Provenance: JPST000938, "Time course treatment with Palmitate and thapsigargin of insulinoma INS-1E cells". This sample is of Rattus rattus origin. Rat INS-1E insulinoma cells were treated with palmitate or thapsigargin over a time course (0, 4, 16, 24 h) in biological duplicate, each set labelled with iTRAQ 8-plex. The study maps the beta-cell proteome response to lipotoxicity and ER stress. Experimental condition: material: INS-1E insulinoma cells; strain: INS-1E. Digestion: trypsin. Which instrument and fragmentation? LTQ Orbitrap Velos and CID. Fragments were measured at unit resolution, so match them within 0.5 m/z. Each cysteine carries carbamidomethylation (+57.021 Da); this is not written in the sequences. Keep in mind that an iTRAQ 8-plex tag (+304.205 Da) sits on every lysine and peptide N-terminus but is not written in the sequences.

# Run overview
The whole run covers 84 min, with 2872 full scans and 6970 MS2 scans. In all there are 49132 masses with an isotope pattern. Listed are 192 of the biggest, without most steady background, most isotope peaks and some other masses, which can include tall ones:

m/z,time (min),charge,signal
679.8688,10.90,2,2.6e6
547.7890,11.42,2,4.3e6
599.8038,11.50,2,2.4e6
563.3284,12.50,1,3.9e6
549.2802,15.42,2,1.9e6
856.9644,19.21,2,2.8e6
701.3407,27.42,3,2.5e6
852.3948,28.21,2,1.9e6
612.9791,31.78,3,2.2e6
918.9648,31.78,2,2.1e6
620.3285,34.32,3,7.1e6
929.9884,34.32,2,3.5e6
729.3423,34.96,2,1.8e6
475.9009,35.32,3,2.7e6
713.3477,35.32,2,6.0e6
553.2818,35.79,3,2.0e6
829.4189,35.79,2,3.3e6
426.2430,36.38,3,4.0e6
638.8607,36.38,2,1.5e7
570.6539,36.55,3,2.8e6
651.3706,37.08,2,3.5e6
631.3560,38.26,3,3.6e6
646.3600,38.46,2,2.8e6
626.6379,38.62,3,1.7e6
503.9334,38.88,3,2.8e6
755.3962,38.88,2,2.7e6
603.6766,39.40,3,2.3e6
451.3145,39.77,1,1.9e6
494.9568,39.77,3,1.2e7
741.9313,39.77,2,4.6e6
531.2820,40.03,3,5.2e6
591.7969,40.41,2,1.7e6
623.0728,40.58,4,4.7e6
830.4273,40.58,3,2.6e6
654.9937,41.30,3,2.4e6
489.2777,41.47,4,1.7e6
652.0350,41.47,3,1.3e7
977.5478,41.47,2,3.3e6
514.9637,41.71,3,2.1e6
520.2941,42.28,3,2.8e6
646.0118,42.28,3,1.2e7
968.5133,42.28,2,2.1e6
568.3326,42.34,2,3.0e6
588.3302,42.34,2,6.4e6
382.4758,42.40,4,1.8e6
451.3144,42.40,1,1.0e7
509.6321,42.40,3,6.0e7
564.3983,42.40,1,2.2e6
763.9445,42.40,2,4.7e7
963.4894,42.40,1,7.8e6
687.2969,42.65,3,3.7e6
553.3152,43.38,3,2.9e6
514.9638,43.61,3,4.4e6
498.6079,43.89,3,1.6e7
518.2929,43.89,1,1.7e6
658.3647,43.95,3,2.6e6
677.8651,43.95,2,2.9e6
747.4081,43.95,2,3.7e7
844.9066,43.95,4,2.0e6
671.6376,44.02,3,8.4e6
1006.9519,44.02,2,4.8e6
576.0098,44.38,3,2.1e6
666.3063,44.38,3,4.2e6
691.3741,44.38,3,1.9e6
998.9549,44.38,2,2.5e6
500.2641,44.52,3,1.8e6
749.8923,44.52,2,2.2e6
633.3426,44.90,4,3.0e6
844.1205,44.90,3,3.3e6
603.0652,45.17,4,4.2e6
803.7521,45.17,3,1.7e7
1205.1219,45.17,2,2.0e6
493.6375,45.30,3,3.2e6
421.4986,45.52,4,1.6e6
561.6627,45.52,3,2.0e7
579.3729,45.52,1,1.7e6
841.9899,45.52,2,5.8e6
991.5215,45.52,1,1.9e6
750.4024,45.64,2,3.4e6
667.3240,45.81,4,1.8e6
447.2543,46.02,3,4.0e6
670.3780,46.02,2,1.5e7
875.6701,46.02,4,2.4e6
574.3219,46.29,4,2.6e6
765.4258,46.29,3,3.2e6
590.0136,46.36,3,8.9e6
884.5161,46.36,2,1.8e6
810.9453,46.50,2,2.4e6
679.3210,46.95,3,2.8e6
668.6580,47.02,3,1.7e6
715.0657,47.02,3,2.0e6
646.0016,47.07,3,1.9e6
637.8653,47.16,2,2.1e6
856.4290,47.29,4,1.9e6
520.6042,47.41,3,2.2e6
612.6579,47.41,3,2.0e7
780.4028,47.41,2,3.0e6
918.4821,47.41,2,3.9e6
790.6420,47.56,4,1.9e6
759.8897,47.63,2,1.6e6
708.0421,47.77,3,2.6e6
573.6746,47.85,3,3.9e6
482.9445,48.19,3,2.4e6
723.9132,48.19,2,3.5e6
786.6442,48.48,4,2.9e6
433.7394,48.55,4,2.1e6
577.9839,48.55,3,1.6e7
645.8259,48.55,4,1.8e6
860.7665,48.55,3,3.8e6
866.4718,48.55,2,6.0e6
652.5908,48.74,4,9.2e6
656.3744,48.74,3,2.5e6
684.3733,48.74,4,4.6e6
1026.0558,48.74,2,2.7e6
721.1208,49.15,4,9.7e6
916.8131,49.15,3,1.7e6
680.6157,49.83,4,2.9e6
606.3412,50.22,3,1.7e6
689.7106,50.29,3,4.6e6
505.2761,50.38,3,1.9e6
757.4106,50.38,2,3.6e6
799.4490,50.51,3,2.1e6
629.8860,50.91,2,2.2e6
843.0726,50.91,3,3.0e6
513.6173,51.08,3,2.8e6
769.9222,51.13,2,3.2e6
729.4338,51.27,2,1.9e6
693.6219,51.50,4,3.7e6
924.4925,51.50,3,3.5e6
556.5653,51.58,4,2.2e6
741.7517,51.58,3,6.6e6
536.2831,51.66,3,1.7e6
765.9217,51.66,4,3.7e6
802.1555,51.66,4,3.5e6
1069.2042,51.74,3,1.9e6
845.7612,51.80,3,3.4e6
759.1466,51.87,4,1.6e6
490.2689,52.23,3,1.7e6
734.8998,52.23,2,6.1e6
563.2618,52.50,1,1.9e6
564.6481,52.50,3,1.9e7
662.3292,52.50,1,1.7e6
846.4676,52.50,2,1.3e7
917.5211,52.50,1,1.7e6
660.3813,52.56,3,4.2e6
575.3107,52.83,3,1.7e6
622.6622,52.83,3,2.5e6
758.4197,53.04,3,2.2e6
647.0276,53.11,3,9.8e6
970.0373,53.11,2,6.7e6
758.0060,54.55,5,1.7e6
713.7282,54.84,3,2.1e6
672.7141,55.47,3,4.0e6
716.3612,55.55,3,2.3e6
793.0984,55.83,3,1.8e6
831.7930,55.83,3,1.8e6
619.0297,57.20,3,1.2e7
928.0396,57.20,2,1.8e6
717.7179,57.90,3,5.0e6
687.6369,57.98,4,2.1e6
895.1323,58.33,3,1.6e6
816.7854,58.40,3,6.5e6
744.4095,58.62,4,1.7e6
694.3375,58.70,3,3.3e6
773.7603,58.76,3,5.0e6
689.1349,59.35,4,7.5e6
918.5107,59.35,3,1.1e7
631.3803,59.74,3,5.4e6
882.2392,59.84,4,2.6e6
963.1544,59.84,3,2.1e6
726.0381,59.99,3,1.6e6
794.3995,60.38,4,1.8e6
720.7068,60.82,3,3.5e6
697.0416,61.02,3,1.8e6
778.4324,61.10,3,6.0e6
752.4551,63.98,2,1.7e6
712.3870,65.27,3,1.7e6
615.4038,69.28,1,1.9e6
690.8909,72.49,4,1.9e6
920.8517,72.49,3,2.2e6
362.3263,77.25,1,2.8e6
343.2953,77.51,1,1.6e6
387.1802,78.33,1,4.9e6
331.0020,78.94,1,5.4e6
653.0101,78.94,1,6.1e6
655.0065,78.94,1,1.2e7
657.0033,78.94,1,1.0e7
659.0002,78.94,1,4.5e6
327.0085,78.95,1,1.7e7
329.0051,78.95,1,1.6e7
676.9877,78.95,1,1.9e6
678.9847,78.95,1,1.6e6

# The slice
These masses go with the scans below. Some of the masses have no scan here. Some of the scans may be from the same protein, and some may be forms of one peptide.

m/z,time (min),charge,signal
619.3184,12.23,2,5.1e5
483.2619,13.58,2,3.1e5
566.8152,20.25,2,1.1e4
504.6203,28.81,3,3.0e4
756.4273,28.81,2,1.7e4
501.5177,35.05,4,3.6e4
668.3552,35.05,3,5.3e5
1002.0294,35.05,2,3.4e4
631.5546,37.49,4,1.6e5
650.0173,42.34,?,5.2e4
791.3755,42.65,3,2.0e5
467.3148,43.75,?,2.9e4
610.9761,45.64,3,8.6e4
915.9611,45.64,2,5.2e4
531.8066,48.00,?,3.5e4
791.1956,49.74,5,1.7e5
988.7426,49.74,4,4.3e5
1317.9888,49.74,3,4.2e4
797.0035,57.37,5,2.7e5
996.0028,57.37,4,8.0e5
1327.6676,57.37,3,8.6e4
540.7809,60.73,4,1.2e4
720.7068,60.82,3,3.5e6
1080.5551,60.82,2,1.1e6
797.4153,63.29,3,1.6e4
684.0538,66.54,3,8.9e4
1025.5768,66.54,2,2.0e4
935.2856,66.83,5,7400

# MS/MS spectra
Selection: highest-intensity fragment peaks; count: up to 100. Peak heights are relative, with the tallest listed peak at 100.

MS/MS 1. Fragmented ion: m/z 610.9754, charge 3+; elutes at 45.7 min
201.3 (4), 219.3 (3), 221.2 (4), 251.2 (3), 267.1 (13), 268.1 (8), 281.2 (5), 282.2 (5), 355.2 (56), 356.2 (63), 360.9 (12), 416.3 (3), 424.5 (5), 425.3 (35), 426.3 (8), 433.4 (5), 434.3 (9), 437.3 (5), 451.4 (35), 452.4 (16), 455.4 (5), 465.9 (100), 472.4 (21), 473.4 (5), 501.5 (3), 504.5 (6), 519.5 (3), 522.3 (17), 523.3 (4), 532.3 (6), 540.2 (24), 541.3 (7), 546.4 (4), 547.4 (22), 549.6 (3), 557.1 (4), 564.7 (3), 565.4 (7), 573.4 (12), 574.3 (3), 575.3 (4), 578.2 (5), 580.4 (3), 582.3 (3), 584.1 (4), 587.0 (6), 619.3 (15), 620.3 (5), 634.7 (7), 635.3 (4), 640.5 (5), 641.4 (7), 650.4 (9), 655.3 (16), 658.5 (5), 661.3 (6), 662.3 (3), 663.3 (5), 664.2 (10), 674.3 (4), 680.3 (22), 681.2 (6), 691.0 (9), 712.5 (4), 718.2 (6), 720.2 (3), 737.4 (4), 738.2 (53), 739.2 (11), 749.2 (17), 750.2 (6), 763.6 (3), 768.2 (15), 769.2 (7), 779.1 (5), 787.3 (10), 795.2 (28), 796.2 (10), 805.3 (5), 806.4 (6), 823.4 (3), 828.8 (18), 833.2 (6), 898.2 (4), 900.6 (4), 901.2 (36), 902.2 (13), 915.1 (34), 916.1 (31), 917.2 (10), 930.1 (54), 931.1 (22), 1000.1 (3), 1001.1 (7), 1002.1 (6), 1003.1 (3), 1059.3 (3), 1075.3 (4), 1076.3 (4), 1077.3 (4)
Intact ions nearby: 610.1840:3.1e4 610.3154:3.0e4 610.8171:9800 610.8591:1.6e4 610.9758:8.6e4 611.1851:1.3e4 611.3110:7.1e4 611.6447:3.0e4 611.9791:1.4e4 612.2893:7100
Possible peptides:
* QASFYPDVSEEVR - confident
Interpreted peaks: [(465.9, "y8++"), (547.4, "y9++"), (619.3, "y5+"), (620.3, "y5+ iso1"), (650.4, "b9++"), (655.3, "y11-H2O++"), (664.2, "y11++"), (718.2, "y6+"), (738.2, "b4+"), (739.2, "b4+ iso1"), (828.8, "b12++"), (833.2, "y7+"), (901.2, "b5+"), (902.2, "b5+ iso1"), (930.1, "y8+"), (931.1, "y8+ iso1")]

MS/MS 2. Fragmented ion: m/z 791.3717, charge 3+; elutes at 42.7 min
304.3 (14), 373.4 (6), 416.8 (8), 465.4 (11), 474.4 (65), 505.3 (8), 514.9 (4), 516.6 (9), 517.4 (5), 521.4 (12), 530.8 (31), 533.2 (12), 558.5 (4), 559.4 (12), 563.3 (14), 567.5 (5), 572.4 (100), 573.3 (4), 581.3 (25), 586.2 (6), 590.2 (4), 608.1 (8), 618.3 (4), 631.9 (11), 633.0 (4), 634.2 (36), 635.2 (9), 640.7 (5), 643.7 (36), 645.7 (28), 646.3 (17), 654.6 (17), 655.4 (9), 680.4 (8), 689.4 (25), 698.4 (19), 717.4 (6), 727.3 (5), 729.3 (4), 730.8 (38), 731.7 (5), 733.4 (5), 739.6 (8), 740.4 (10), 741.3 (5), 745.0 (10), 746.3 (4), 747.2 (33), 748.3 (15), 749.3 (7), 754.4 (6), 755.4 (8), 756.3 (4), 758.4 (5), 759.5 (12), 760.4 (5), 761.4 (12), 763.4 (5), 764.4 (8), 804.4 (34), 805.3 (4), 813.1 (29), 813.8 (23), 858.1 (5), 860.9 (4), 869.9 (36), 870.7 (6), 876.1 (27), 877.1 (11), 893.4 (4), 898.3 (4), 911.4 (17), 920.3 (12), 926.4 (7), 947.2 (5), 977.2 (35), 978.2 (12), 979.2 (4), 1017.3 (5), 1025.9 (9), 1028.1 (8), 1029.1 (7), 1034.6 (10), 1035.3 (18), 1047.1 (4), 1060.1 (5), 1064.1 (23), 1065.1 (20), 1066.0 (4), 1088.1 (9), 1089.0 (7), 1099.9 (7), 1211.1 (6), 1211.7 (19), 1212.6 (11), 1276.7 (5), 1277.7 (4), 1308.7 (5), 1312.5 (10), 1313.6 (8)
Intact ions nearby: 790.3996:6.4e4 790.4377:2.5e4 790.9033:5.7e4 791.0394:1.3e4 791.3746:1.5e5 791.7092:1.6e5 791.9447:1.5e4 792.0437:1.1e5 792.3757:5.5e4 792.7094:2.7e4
Possible peptides:
* SESHSDLTFSTELTNDER - confident
Interpreted peaks: [(416.8, "b5++"), (474.4, "b6++"), (530.8, "b7++"), (533.2, "y4+"), (581.3, "b8++"), (608.1, "b3+"), (634.2, "y5+"), (635.2, "y5+ iso1"), (645.7, "b9-H2O++"), (654.6, "b9++"), (689.4, "b10-H2O++"), (698.4, "b10++"), (745.0, "b4+"), (747.2, "y6+"), (748.3, "y6+ iso1"), (804.4, "b12-H2O++"), (813.1, "b12++"), (869.9, "b13++"), (876.1, "y7+"), (877.1, "y7+ iso1"), (911.4, "b14-H2O++"), (920.3, "b14++"), (926.4, "y16++"), (947.2, "b6+"), (977.2, "y8+"), (978.2, "y8+ iso1"), (1025.9, "b16-H2O++"), (1035.3, "b16++"), (1312.5, "y11+"), (1313.6, "y11+ iso1")]

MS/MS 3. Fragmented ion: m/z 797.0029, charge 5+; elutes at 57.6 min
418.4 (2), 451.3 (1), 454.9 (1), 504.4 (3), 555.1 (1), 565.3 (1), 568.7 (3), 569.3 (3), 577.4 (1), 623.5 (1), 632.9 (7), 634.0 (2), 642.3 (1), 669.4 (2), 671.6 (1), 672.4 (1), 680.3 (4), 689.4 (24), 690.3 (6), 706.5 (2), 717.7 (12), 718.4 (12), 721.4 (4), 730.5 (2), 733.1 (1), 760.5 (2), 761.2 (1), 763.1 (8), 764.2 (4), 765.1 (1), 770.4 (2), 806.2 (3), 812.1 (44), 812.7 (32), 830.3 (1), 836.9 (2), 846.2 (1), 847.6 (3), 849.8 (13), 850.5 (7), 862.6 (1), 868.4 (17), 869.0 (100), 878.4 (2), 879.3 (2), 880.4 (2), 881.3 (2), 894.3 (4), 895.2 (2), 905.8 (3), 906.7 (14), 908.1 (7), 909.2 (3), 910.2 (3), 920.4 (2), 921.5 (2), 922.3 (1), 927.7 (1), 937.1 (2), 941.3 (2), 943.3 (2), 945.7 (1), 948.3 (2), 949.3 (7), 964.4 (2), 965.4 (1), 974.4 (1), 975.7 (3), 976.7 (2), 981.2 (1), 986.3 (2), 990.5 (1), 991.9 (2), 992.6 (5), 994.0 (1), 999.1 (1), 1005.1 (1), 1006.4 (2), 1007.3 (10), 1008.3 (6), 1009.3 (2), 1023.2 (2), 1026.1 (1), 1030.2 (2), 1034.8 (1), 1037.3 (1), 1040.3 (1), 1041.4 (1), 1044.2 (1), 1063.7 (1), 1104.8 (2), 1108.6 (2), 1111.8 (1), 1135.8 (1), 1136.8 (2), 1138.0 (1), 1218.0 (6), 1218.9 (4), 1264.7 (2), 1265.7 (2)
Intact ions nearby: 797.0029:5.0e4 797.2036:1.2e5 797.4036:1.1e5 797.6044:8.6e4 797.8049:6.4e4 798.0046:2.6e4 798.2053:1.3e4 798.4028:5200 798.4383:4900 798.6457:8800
Possible peptides:
* LM(+15.99)DLDVEQLGIPEQEYSCVVKM(+15.99)PSGEFAR - confident
Interpreted peaks: [(680.3, "b3+"), (689.4, "b9++"), (717.7, "b10++"), (721.4, "y10++"), (763.1, "y7+"), (764.2, "y7+ iso1"), (812.1, "y18+++"), (849.8, "y19+++"), (869.0, "y20+++"), (894.3, "y13++"), (906.7, "y21+++"), (908.1, "b5+"), (909.2, "b5+ iso1"), (975.7, "y14++"), (1007.3, "b6+"), (1008.3, "b6+ iso1")]

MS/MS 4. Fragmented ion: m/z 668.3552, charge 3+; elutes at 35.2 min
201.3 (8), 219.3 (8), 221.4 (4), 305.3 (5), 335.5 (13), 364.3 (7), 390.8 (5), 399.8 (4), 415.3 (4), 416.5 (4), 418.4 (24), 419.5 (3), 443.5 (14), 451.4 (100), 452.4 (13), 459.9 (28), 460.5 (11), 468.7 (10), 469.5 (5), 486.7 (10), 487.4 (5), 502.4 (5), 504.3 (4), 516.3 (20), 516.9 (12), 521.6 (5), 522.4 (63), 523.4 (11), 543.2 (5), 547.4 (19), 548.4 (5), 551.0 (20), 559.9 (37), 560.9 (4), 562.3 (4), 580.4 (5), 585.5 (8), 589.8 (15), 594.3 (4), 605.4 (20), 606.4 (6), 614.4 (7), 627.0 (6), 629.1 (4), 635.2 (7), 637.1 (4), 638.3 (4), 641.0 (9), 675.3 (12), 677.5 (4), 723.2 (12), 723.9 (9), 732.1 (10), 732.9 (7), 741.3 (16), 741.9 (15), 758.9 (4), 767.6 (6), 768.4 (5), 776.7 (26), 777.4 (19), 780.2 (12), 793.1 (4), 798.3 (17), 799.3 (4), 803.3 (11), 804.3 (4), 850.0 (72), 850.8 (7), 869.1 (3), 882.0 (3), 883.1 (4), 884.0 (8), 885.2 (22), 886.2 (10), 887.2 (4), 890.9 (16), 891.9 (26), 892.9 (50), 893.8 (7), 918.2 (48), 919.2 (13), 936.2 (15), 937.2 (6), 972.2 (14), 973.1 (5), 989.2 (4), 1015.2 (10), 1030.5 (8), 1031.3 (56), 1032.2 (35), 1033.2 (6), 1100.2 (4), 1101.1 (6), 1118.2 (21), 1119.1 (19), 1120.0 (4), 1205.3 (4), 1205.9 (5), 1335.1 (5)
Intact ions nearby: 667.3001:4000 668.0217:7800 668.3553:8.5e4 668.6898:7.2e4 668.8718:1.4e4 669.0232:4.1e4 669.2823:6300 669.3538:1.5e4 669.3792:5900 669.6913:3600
Possible peptides:
* LEQQDLSSEM(+15.99)AK - confident
Interpreted peaks: [(443.5, "y5++"), (451.4, "y1+"), (452.4, "y1+ iso1"), (459.9, "b5++"), (486.7, "y6++"), (504.3, "y2-H2O+"), (516.3, "b6++"), (522.4, "y2+"), (523.4, "y2+ iso1"), (543.2, "y7++"), (547.4, "b2+"), (548.4, "b2+ iso1"), (551.0, "b7-H2O++"), (559.9, "b7++"), (675.3, "b3+"), (741.3, "b10++"), (776.7, "b11++"), (798.3, "y4+"), (799.3, "y4+ iso1"), (803.3, "b4+"), (804.3, "b4+ iso1"), (885.2, "y5+"), (886.2, "y5+ iso1"), (918.2, "b5+"), (919.2, "b5+ iso1"), (1031.3, "b6+"), (1032.2, "b6+ iso1")]

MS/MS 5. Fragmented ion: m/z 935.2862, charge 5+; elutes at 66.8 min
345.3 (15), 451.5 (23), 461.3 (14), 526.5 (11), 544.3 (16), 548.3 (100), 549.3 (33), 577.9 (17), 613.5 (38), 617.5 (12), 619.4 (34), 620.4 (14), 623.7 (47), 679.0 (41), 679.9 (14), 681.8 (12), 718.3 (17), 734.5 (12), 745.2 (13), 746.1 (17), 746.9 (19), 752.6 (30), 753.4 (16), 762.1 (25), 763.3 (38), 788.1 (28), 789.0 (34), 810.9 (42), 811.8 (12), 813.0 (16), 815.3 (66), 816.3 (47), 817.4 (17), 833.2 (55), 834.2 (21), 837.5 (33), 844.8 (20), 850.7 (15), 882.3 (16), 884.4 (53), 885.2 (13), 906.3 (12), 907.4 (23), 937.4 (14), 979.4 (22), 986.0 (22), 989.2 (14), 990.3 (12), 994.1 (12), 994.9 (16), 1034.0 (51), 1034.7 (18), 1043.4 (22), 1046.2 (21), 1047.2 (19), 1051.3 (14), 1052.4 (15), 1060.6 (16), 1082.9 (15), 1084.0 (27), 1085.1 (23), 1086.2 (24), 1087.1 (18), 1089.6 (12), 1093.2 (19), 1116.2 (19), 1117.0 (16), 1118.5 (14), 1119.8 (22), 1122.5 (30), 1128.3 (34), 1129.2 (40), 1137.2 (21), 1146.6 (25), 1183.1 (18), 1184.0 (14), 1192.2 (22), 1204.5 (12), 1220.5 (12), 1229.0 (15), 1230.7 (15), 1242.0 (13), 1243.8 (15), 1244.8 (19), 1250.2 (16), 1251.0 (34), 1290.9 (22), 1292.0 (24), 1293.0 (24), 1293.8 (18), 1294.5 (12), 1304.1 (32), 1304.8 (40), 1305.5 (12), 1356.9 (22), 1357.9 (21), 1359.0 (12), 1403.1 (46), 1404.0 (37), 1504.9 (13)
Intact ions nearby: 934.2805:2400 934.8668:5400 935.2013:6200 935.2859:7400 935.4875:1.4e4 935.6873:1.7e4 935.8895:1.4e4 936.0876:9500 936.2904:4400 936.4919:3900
Possible peptides:
* GAKADTPIEEFTPTPAFPALQYLESVDEGGVAW(+31.99)QAGLR - possible
Interpreted peaks: [(345.3, "y3+"), (526.5, "b5++"), (544.3, "y5+"), (810.9, "b10++"), (815.3, "y7-H2O+"), (833.2, "y7+"), (834.2, "y7+ iso1"), (837.5, "a3+"), (884.4, "b11++"), (1034.0, "b14++"), (1082.9, "b15++"), (1304.1, "y24++"), (1403.1, "y26++")]

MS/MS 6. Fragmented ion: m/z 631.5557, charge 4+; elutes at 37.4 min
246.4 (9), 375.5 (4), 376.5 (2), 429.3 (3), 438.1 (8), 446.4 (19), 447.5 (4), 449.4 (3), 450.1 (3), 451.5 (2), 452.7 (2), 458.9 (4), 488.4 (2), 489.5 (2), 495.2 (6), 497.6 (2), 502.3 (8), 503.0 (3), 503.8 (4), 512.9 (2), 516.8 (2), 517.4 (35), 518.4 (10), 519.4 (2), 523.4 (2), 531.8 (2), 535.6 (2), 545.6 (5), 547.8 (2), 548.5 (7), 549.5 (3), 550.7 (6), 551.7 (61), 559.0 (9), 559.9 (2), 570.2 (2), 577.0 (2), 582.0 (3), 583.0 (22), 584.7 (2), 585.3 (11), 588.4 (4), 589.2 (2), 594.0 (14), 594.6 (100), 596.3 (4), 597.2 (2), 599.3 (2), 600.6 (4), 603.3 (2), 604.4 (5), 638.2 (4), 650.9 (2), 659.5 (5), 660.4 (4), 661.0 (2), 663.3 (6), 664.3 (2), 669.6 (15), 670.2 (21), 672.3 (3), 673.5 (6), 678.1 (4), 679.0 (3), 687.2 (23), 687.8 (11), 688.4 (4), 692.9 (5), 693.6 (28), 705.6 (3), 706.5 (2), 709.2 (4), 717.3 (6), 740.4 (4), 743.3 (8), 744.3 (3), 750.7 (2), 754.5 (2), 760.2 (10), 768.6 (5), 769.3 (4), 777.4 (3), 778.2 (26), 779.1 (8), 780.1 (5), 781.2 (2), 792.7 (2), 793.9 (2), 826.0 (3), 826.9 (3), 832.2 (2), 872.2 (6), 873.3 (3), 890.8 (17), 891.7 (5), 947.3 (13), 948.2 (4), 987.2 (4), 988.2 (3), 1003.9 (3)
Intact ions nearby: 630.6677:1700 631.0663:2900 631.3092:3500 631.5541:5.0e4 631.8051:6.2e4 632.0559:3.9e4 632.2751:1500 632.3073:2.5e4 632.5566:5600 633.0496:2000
Possible peptides:
* QDDDQRSSHYDELLAAEAR - confident
Interpreted peaks: [(246.4, "y2+"), (446.4, "y4+"), (447.5, "y4+ iso1"), (517.4, "y5+"), (518.4, "y5+ iso1"), (548.5, "b2+"), (549.5, "b2+ iso1"), (551.7, "b11+++"), (583.0, "y15+++"), (594.6, "b12+++"), (693.6, "b15+++"), (760.2, "b10-H2O++ or b17+++"), (890.8, "b12++")]

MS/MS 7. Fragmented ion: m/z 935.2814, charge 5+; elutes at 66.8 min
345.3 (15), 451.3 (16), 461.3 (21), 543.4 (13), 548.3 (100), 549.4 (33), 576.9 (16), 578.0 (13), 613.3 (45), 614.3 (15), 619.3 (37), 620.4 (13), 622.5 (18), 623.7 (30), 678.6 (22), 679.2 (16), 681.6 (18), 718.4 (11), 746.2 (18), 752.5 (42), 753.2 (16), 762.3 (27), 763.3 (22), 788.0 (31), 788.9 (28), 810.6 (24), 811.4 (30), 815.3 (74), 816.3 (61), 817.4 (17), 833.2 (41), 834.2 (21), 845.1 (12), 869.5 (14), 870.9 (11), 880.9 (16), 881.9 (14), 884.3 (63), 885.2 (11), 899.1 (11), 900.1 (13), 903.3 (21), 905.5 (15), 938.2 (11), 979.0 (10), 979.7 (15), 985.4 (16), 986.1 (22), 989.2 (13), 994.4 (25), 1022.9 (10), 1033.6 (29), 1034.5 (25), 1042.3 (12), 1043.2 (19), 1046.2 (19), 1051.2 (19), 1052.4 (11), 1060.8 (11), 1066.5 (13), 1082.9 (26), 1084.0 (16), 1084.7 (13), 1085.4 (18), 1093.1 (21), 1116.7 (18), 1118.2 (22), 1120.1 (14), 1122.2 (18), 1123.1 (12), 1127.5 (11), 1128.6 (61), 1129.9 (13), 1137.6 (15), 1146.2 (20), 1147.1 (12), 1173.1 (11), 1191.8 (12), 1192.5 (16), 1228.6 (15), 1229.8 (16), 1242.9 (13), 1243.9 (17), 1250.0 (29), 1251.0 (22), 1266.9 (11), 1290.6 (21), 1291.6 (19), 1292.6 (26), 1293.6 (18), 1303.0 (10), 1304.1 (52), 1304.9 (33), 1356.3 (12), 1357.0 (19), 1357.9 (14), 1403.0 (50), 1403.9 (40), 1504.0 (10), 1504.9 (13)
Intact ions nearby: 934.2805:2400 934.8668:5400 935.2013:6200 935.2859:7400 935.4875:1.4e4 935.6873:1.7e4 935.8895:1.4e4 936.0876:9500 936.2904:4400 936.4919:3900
Possible peptides:
* GAKADTPIEEFTPTPAFPALQYLESVDEGGVAW(+31.99)QAGLR - unlikely
Interpreted peaks: [(345.3, "y3+"), (576.9, "b6++"), (762.3, "y6+"), (811.4, "b10++"), (815.3, "y7-H2O+"), (833.2, "y7+"), (834.2, "y7+ iso1"), (884.3, "b11++"), (1033.6, "b5-H2O+"), (1034.5, "b5-H2O+ iso1"), (1118.2, "b16++"), (1146.2, "y21++"), (1191.8, "b17++"), (1290.6, "y12+"), (1291.6, "y12+ iso1"), (1304.1, "y24++"), (1403.0, "y26++")]

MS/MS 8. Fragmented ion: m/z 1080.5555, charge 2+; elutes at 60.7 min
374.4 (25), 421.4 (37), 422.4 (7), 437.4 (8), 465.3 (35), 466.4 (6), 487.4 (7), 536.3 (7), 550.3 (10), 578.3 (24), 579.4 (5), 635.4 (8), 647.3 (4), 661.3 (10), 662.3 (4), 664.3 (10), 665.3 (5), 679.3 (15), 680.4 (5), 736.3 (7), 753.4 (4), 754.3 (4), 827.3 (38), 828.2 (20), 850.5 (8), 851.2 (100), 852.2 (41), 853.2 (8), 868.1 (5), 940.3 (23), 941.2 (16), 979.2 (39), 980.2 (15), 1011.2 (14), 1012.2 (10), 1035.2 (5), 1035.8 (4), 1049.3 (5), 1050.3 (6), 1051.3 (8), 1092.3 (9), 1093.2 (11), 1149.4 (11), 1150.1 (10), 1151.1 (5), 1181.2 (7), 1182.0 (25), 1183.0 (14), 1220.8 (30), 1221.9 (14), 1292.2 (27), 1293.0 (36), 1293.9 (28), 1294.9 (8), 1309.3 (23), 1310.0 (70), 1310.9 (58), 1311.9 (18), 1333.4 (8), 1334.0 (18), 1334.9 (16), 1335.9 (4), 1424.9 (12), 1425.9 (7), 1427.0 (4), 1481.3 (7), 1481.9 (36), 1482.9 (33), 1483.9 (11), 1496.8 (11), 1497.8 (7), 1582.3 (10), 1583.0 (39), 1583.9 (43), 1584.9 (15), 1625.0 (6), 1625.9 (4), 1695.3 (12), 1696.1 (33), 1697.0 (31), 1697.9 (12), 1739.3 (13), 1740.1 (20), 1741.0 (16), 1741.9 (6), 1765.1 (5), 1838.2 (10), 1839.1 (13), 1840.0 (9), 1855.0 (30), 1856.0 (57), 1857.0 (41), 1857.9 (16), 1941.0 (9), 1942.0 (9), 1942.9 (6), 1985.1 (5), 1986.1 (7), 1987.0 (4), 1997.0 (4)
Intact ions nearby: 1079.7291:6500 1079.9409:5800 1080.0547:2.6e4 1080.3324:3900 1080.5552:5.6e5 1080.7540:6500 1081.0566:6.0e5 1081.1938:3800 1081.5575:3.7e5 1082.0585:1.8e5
Possible peptides:
* CITGDQLGALYQDFVR - confident
Interpreted peaks: [(421.4, "y3+"), (422.4, "y3+ iso1"), (437.4, "a1+"), (465.3, "b1+"), (466.4, "b1+ iso1"), (536.3, "y4+"), (550.3, "a2+"), (578.3, "b2+"), (579.4, "b2+ iso1"), (647.3, "y5-NH3+"), (661.3, "b3-H2O+"), (662.3, "b3-H2O+ iso1"), (664.3, "y5+"), (665.3, "y5+ iso1"), (679.3, "b3+"), (680.4, "b3+ iso1"), (827.3, "y6+"), (828.2, "y6+ iso1"), (851.2, "b5+"), (852.2, "b5+ iso1"), (1220.8, "b9+"), (1221.9, "b9+ iso1"), (1310.0, "y11+"), (1310.9, "y11+ iso1"), (1334.0, "b10+"), (1334.9, "b10+ iso1"), (1424.9, "y12+"), (1425.9, "y12+ iso1"), (1481.9, "y13+"), (1482.9, "y13+ iso1"), (1496.8, "b11+"), (1497.8, "b11+ iso1"), (1583.0, "y14+"), (1583.9, "y14+ iso1"), (1625.0, "b12+"), (1625.9, "b12+ iso1"), (1696.1, "y15+"), (1697.0, "y15+ iso1"), (1740.1, "b13+"), (1741.0, "b13+ iso1"), (1986.1, "b15+"), (1987.0, "b15+ iso1")]

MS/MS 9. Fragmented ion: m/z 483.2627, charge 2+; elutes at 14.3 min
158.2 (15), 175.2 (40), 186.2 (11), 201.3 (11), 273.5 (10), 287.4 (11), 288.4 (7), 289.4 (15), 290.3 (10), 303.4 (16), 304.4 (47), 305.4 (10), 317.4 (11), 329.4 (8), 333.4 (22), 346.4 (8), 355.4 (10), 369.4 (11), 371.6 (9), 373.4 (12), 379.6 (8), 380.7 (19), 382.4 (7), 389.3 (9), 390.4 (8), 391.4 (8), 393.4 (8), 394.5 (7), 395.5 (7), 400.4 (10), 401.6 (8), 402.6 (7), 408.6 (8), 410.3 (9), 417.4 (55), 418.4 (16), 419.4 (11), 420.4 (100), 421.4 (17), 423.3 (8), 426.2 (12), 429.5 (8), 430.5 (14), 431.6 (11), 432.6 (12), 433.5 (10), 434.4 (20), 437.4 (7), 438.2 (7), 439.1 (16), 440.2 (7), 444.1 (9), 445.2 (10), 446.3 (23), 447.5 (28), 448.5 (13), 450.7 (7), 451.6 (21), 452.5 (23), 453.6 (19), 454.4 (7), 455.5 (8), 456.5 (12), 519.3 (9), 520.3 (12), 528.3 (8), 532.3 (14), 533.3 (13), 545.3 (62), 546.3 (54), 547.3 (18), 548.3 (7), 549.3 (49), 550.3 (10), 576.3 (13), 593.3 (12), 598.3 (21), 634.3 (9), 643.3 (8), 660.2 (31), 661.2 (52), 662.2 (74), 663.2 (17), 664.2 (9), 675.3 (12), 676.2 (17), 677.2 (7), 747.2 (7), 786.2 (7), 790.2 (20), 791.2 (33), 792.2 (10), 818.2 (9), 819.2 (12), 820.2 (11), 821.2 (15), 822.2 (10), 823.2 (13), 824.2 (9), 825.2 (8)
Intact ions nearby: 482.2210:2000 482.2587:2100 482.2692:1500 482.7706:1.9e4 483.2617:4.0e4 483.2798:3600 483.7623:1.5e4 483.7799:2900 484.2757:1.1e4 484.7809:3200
Possible peptides: unidentified

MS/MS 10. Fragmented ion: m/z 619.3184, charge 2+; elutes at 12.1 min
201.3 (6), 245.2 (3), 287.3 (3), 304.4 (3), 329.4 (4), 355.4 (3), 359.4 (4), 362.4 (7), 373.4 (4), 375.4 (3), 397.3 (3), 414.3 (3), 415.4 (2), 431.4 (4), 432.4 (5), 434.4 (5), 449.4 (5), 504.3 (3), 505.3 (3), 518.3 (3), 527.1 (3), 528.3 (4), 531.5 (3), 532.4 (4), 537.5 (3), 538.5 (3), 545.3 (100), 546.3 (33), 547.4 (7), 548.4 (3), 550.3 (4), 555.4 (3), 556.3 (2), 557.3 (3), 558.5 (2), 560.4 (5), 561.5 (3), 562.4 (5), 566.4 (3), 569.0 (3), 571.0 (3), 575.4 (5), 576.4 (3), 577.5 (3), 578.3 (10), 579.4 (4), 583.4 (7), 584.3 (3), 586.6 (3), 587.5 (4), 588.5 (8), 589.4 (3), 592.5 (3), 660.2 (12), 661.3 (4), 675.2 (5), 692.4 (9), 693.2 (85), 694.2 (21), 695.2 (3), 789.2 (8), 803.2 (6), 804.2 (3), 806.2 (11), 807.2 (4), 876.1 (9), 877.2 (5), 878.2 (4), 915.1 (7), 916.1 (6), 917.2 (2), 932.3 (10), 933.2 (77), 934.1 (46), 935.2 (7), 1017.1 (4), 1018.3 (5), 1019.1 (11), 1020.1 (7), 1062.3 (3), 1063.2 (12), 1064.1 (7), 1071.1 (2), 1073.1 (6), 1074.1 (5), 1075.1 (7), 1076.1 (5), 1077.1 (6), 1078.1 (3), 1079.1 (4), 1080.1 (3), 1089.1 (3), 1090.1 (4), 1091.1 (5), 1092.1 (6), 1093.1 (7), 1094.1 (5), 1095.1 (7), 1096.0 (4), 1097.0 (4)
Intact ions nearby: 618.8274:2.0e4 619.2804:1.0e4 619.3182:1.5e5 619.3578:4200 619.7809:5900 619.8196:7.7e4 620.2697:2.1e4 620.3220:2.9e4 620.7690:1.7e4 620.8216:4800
Possible peptides:
* GSEDIQER - confident
Interpreted peaks: [(527.1, "y4-H2O+"), (545.3, "y4+"), (546.3, "y4+ iso1"), (578.3, "b3+"), (579.4, "b3+ iso1"), (660.2, "y5+"), (661.3, "y5+ iso1"), (675.2, "b4-H2O+"), (693.2, "b4+"), (694.2, "b4+ iso1"), (789.2, "y6+"), (806.2, "b5+"), (807.2, "b5+ iso1"), (876.1, "y7+"), (877.2, "y7+ iso1"), (1063.2, "b7+"), (1064.1, "b7+ iso1")]

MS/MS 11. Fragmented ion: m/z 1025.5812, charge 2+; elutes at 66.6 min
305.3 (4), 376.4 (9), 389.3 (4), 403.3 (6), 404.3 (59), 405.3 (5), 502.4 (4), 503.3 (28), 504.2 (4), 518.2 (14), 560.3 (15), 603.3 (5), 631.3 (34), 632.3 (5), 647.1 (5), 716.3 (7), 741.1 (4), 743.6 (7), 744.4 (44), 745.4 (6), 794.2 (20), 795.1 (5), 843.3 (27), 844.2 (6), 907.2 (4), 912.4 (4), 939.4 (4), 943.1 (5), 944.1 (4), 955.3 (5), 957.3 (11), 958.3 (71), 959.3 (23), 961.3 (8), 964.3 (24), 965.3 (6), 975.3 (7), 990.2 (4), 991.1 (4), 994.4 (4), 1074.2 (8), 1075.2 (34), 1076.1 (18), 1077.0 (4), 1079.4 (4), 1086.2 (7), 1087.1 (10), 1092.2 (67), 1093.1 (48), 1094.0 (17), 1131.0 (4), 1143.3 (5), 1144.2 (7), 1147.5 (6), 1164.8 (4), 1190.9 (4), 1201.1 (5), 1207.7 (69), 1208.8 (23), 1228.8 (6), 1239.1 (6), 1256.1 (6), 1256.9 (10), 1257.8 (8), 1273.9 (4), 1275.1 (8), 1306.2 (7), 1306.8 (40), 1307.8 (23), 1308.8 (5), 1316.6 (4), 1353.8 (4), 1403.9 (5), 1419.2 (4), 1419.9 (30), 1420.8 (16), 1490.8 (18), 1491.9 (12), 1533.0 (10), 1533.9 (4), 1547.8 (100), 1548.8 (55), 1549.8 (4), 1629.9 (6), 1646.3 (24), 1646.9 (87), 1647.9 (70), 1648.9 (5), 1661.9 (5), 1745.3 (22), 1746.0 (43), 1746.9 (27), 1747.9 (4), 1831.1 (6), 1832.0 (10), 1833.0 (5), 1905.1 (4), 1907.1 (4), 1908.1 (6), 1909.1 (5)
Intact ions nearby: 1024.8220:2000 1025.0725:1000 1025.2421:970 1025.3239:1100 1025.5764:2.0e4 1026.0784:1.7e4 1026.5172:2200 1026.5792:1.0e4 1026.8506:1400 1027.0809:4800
Possible peptides:
* VVGALVDQGIFEELTR - confident
Interpreted peaks: [(376.4, "a1+"), (389.3, "y3+"), (404.3, "b1+"), (405.3, "b1+ iso1"), (503.3, "b2+"), (504.2, "b2+ iso1"), (518.2, "y4+"), (560.3, "b3+"), (603.3, "a4+"), (631.3, "b4+"), (632.3, "b4+ iso1"), (647.1, "y5+"), (716.3, "a5+"), (744.4, "b5+"), (745.4, "b5+ iso1"), (794.2, "y6+"), (795.1, "y6+ iso1"), (843.3, "b6+"), (844.2, "b6+ iso1"), (907.2, "y7+"), (958.3, "b7+"), (959.3, "b7+ iso1"), (964.3, "y8+"), (965.3, "y8+ iso1"), (1092.2, "y9+"), (1093.1, "y9+ iso1"), (1207.7, "y10+"), (1208.8, "y10+ iso1"), (1306.8, "y11+"), (1307.8, "y11+ iso1"), (1403.9, "b11+"), (1419.9, "y12+"), (1420.8, "y12+ iso1"), (1490.8, "y13+"), (1491.9, "y13+ iso1"), (1533.0, "b12+"), (1533.9, "b12+ iso1"), (1547.8, "y14+"), (1548.8, "y14+ iso1"), (1629.9, "y15-NH3+"), (1646.9, "y15+"), (1647.9, "y15+ iso1"), (1661.9, "b13+")]

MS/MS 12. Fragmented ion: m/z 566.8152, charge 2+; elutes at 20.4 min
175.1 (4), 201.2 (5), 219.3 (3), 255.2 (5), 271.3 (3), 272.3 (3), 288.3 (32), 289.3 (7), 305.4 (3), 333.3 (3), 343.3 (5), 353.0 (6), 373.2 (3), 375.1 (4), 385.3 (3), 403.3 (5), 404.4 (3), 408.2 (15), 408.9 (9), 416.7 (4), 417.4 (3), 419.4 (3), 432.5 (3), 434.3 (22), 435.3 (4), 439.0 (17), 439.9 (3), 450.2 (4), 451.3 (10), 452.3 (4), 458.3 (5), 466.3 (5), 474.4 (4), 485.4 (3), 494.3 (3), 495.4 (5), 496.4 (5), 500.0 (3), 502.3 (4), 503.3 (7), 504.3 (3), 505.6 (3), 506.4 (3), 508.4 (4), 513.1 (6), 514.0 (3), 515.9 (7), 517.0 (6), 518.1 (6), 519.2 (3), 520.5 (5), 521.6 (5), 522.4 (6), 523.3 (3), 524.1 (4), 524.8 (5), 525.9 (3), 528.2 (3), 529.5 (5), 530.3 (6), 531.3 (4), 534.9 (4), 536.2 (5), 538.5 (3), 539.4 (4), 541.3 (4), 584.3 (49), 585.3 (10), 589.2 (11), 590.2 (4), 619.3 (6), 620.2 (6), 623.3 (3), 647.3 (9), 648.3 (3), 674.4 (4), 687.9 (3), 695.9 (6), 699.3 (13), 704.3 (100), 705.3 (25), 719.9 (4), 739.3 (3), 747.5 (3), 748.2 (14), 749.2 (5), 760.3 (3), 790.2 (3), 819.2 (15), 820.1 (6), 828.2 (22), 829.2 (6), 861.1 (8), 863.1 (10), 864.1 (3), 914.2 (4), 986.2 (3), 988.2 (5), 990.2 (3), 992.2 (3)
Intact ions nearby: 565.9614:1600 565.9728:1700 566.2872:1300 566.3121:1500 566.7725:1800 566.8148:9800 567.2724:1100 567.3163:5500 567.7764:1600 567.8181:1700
Possible peptides:
* EDAQLPR - confident
Interpreted peaks: [(175.1, "y1+"), (434.3, "b1+"), (435.3, "b1+ iso1"), (513.1, "y4+"), (584.3, "y5+"), (585.3, "y5+ iso1"), (699.3, "y6+"), (748.2, "b4+"), (749.2, "b4+ iso1"), (861.1, "b5+")]

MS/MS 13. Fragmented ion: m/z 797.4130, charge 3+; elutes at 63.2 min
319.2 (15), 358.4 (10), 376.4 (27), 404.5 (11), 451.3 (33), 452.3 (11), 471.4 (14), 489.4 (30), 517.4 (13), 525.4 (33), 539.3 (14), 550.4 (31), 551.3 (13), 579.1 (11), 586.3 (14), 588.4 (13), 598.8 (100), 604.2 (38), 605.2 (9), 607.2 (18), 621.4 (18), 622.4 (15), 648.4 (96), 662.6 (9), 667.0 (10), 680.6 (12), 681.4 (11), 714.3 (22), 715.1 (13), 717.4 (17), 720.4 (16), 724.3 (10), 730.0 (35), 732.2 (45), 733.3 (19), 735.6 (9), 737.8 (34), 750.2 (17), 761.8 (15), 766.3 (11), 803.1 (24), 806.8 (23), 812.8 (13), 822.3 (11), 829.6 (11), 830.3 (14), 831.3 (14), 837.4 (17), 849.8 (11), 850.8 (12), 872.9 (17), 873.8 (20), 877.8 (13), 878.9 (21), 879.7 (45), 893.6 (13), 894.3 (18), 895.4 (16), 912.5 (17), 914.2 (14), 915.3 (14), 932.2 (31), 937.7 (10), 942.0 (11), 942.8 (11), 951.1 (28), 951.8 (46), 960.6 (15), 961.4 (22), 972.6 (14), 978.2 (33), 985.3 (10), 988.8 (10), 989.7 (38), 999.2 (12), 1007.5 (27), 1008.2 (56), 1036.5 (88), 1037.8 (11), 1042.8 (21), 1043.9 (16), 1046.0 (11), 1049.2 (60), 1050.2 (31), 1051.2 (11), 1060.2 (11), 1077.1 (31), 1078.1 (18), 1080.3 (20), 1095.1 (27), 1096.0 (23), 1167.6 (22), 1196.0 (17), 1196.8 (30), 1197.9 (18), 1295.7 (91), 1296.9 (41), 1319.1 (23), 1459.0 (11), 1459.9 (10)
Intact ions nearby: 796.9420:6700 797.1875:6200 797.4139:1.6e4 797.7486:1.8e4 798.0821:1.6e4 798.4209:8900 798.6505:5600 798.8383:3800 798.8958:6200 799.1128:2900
Possible peptides:
* VLAEGGFAFVYEAQDLGSGR - confident
Interpreted peaks: [(319.2, "y3+"), (588.4, "b3+"), (604.2, "y6+"), (605.2, "y6+ iso1"), (648.4, "b10++"), (717.4, "b4+"), (730.0, "b11++"), (732.2, "y7+"), (733.3, "y7+ iso1"), (803.1, "y8+"), (837.4, "y16++"), (932.2, "y9+"), (951.8, "b15++"), (978.2, "b7+"), (1008.2, "b16++"), (1036.5, "b17++"), (1049.2, "b8+"), (1050.2, "b8+ iso1"), (1295.7, "b10+"), (1296.9, "b10+ iso1")]

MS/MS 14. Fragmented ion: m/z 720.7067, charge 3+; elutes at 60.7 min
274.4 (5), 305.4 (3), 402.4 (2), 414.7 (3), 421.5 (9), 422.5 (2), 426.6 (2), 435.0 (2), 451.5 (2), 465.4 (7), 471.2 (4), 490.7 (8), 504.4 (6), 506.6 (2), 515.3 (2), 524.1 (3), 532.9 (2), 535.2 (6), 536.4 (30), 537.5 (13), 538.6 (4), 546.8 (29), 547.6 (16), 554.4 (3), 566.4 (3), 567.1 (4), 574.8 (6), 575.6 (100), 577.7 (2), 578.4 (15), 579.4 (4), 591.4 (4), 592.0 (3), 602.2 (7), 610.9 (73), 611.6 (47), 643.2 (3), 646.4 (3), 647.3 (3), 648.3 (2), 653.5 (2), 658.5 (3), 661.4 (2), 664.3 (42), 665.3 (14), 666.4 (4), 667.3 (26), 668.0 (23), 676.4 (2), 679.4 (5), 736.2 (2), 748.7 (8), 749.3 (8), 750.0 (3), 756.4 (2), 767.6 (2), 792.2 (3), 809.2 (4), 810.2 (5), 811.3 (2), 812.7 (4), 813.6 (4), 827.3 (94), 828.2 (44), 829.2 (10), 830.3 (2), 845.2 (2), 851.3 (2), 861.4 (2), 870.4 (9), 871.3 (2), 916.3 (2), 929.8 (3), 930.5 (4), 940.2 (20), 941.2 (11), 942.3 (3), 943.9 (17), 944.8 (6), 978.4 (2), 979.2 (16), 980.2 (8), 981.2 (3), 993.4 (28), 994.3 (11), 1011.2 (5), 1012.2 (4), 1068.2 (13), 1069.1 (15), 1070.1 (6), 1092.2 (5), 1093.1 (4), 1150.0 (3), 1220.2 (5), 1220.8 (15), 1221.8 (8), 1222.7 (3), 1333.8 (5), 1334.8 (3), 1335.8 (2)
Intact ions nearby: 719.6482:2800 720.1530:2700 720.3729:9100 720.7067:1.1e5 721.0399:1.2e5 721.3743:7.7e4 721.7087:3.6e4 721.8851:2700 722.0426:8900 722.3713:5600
Same neutral mass as scan 8, at another charge and at about the same time. The peaks in common include that scan's b2+, b3+, b5+, b10+, y4+, y5+ and y6+.
Possible peptides:
* CITGDQLGALYQDFVR - confident
Interpreted peaks: [(536.4, "y4+"), (537.5, "y4+ iso1"), (546.8, "b7++"), (575.6, "b8++"), (578.4, "b2+"), (579.4, "b2+ iso1"), (591.4, "y10++"), (610.9, "b9++"), (664.3, "y5+"), (665.3, "y5+ iso1"), (667.3, "b10++"), (679.4, "b3+"), (736.2, "b4+"), (748.7, "b11++"), (827.3, "y6+"), (828.2, "y6+ iso1"), (851.3, "b5+"), (870.4, "b13++"), (940.2, "y7+"), (941.2, "y7+ iso1"), (943.9, "b14++"), (979.2, "b6+"), (980.2, "b6+ iso1"), (993.4, "b15++ or y8-H2O+"), (1333.8, "b10+"), (1334.8, "b10+ iso1")]

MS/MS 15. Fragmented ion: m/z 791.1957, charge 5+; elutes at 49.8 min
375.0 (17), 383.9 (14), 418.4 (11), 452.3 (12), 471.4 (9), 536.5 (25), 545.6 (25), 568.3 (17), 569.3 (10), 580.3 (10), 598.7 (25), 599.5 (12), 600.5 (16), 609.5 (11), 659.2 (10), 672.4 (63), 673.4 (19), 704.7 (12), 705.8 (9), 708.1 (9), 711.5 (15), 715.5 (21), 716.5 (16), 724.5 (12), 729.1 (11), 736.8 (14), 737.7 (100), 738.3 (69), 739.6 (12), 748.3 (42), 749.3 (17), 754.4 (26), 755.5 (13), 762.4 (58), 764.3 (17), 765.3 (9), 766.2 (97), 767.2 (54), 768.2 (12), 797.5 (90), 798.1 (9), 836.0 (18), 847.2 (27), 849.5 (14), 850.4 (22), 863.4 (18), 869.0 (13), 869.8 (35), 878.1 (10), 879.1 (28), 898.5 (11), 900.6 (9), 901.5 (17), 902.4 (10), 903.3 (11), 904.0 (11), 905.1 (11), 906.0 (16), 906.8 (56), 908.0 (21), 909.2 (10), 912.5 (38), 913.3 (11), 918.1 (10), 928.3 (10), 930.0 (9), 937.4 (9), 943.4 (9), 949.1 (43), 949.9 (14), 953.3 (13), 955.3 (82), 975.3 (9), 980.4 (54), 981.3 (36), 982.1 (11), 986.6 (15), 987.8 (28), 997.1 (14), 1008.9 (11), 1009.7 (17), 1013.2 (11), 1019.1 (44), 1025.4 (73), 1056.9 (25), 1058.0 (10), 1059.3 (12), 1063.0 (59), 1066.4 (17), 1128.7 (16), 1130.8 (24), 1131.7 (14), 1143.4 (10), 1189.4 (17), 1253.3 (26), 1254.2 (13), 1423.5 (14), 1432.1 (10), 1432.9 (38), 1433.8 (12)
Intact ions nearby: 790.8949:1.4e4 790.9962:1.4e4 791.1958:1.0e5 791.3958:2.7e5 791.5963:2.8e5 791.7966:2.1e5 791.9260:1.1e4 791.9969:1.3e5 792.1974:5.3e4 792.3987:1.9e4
Possible peptides:
* M(+15.99)QPSKFPEEGGFGDEDETEQPLLPTPGAAPR - confident
Interpreted peaks: [(452.3, "b1+"), (471.4, "y5+"), (568.3, "y6+"), (580.3, "b2+"), (672.4, "b6++"), (764.3, "b4+"), (765.3, "b4+ iso1"), (766.2, "y8+"), (767.2, "y8+ iso1"), (906.8, "b11++"), (980.4, "b12++"), (997.1, "y19++"), (1253.3, "b17++")]

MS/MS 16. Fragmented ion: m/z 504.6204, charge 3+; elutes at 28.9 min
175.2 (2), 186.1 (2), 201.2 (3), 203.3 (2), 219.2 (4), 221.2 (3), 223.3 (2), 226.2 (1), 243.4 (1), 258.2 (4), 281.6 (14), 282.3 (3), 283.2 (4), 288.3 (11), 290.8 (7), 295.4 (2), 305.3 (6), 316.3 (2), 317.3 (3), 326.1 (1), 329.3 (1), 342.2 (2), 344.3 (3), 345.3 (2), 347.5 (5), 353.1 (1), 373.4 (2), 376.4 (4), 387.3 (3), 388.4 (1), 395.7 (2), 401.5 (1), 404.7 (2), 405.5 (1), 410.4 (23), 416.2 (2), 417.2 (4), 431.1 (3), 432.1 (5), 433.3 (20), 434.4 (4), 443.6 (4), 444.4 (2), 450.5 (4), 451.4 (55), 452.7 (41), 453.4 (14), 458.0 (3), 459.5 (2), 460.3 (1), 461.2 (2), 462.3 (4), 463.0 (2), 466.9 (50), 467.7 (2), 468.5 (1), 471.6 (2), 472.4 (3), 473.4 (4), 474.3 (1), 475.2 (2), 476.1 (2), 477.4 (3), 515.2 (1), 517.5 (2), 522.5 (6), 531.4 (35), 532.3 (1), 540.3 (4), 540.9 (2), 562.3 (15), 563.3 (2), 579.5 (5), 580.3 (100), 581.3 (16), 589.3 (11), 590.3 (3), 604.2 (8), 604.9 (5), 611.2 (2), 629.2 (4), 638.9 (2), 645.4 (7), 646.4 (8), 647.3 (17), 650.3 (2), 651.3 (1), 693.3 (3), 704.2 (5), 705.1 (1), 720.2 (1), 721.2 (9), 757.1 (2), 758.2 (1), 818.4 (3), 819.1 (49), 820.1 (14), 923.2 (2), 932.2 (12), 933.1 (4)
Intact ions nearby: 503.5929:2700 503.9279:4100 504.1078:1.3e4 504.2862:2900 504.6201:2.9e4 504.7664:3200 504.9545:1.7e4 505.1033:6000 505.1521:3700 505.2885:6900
Possible peptides:
* QGVDDIEK - confident
Interpreted peaks: [(404.7, "y4++"), (410.4, "b5++"), (433.3, "b1+"), (434.4, "b1+ iso1"), (451.4, "y1+"), (453.4, "y5-H2O++"), (466.9, "b6++"), (531.4, "b7++"), (540.3, "y7++"), (562.3, "y2-H2O+"), (580.3, "y2+"), (581.3, "y2+ iso1"), (589.3, "b3+"), (590.3, "b3+ iso1"), (693.3, "y3+"), (704.2, "b4+"), (705.1, "b4+ iso1"), (819.1, "b5+"), (820.1, "b5+ iso1")]

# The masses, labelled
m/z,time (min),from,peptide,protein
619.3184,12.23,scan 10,GSEDIQER,Tbc1d9b
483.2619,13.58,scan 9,unknown,-
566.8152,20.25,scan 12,EDAQLPR,Smap2
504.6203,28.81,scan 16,QGVDDIEK,Map1b
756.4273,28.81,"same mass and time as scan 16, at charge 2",QGVDDIEK,Map1b
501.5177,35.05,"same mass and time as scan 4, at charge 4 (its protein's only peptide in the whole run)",LEQQDLSSEM(+15.99)AK,Gtf3c2 (rests on one peptide)
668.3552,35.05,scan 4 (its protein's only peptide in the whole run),LEQQDLSSEM(+15.99)AK,Gtf3c2 (rests on one peptide)
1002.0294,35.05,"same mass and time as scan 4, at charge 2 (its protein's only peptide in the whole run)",LEQQDLSSEM(+15.99)AK,Gtf3c2 (rests on one peptide)
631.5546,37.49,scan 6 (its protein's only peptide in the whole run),QDDDQRSSHYDELLAAEAR,Snd1 (rests on one peptide)
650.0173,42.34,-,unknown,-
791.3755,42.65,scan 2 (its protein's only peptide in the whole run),SESHSDLTFSTELTNDER,Nkrf (rests on one peptide)
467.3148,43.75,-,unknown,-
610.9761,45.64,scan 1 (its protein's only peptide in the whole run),QASFYPDVSEEVR,Tln2 (rests on one peptide)
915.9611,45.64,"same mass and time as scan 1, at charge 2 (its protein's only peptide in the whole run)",QASFYPDVSEEVR,Tln2 (rests on one peptide)
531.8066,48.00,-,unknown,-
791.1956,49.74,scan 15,M(+15.99)QPSKFPEEGGFGDEDETEQPLLPTPGAAPR,Shank2 (or a close relative)
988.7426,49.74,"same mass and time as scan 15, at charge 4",M(+15.99)QPSKFPEEGGFGDEDETEQPLLPTPGAAPR,Shank2 (or a close relative)
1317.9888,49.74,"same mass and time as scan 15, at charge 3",M(+15.99)QPSKFPEEGGFGDEDETEQPLLPTPGAAPR,Shank2 (or a close relative)
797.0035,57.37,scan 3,LM(+15.99)DLDVEQLGIPEQEYSCVVKM(+15.99)PSGEFAR,Pcna
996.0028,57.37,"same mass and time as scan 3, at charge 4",LM(+15.99)DLDVEQLGIPEQEYSCVVKM(+15.99)PSGEFAR,Pcna
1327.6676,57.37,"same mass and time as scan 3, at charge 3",LM(+15.99)DLDVEQLGIPEQEYSCVVKM(+15.99)PSGEFAR,Pcna
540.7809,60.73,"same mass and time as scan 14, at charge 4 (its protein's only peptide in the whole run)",CITGDQLGALYQDFVR,Eno2 (rests on one peptide)
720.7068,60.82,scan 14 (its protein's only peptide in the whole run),CITGDQLGALYQDFVR,Eno2 (rests on one peptide)
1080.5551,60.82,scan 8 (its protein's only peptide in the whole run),CITGDQLGALYQDFVR,Eno2 (rests on one peptide)
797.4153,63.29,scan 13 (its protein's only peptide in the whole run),VLAEGGFAFVYEAQDLGSGR,Gak (rests on one peptide)
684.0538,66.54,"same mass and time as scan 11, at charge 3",VVGALVDQGIFEELTR,Tbc1d9b
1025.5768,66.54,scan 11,VVGALVDQGIFEELTR,Tbc1d9b
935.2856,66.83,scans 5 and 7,GAKADTPIEEFTPTPAFPALQYLESVDEGGVAW(+31.99)QAGLR (only a guess),"Shank2 (or a close relative), if the peptide is right"

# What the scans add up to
- Scans 10 and 11: 2 peptides of TBC1 domain family member 9B (Tbc1d9b, F1LRL4, Rattus norvegicus). These scans cover residues 633-648 and 983-990 of its 1263 residues.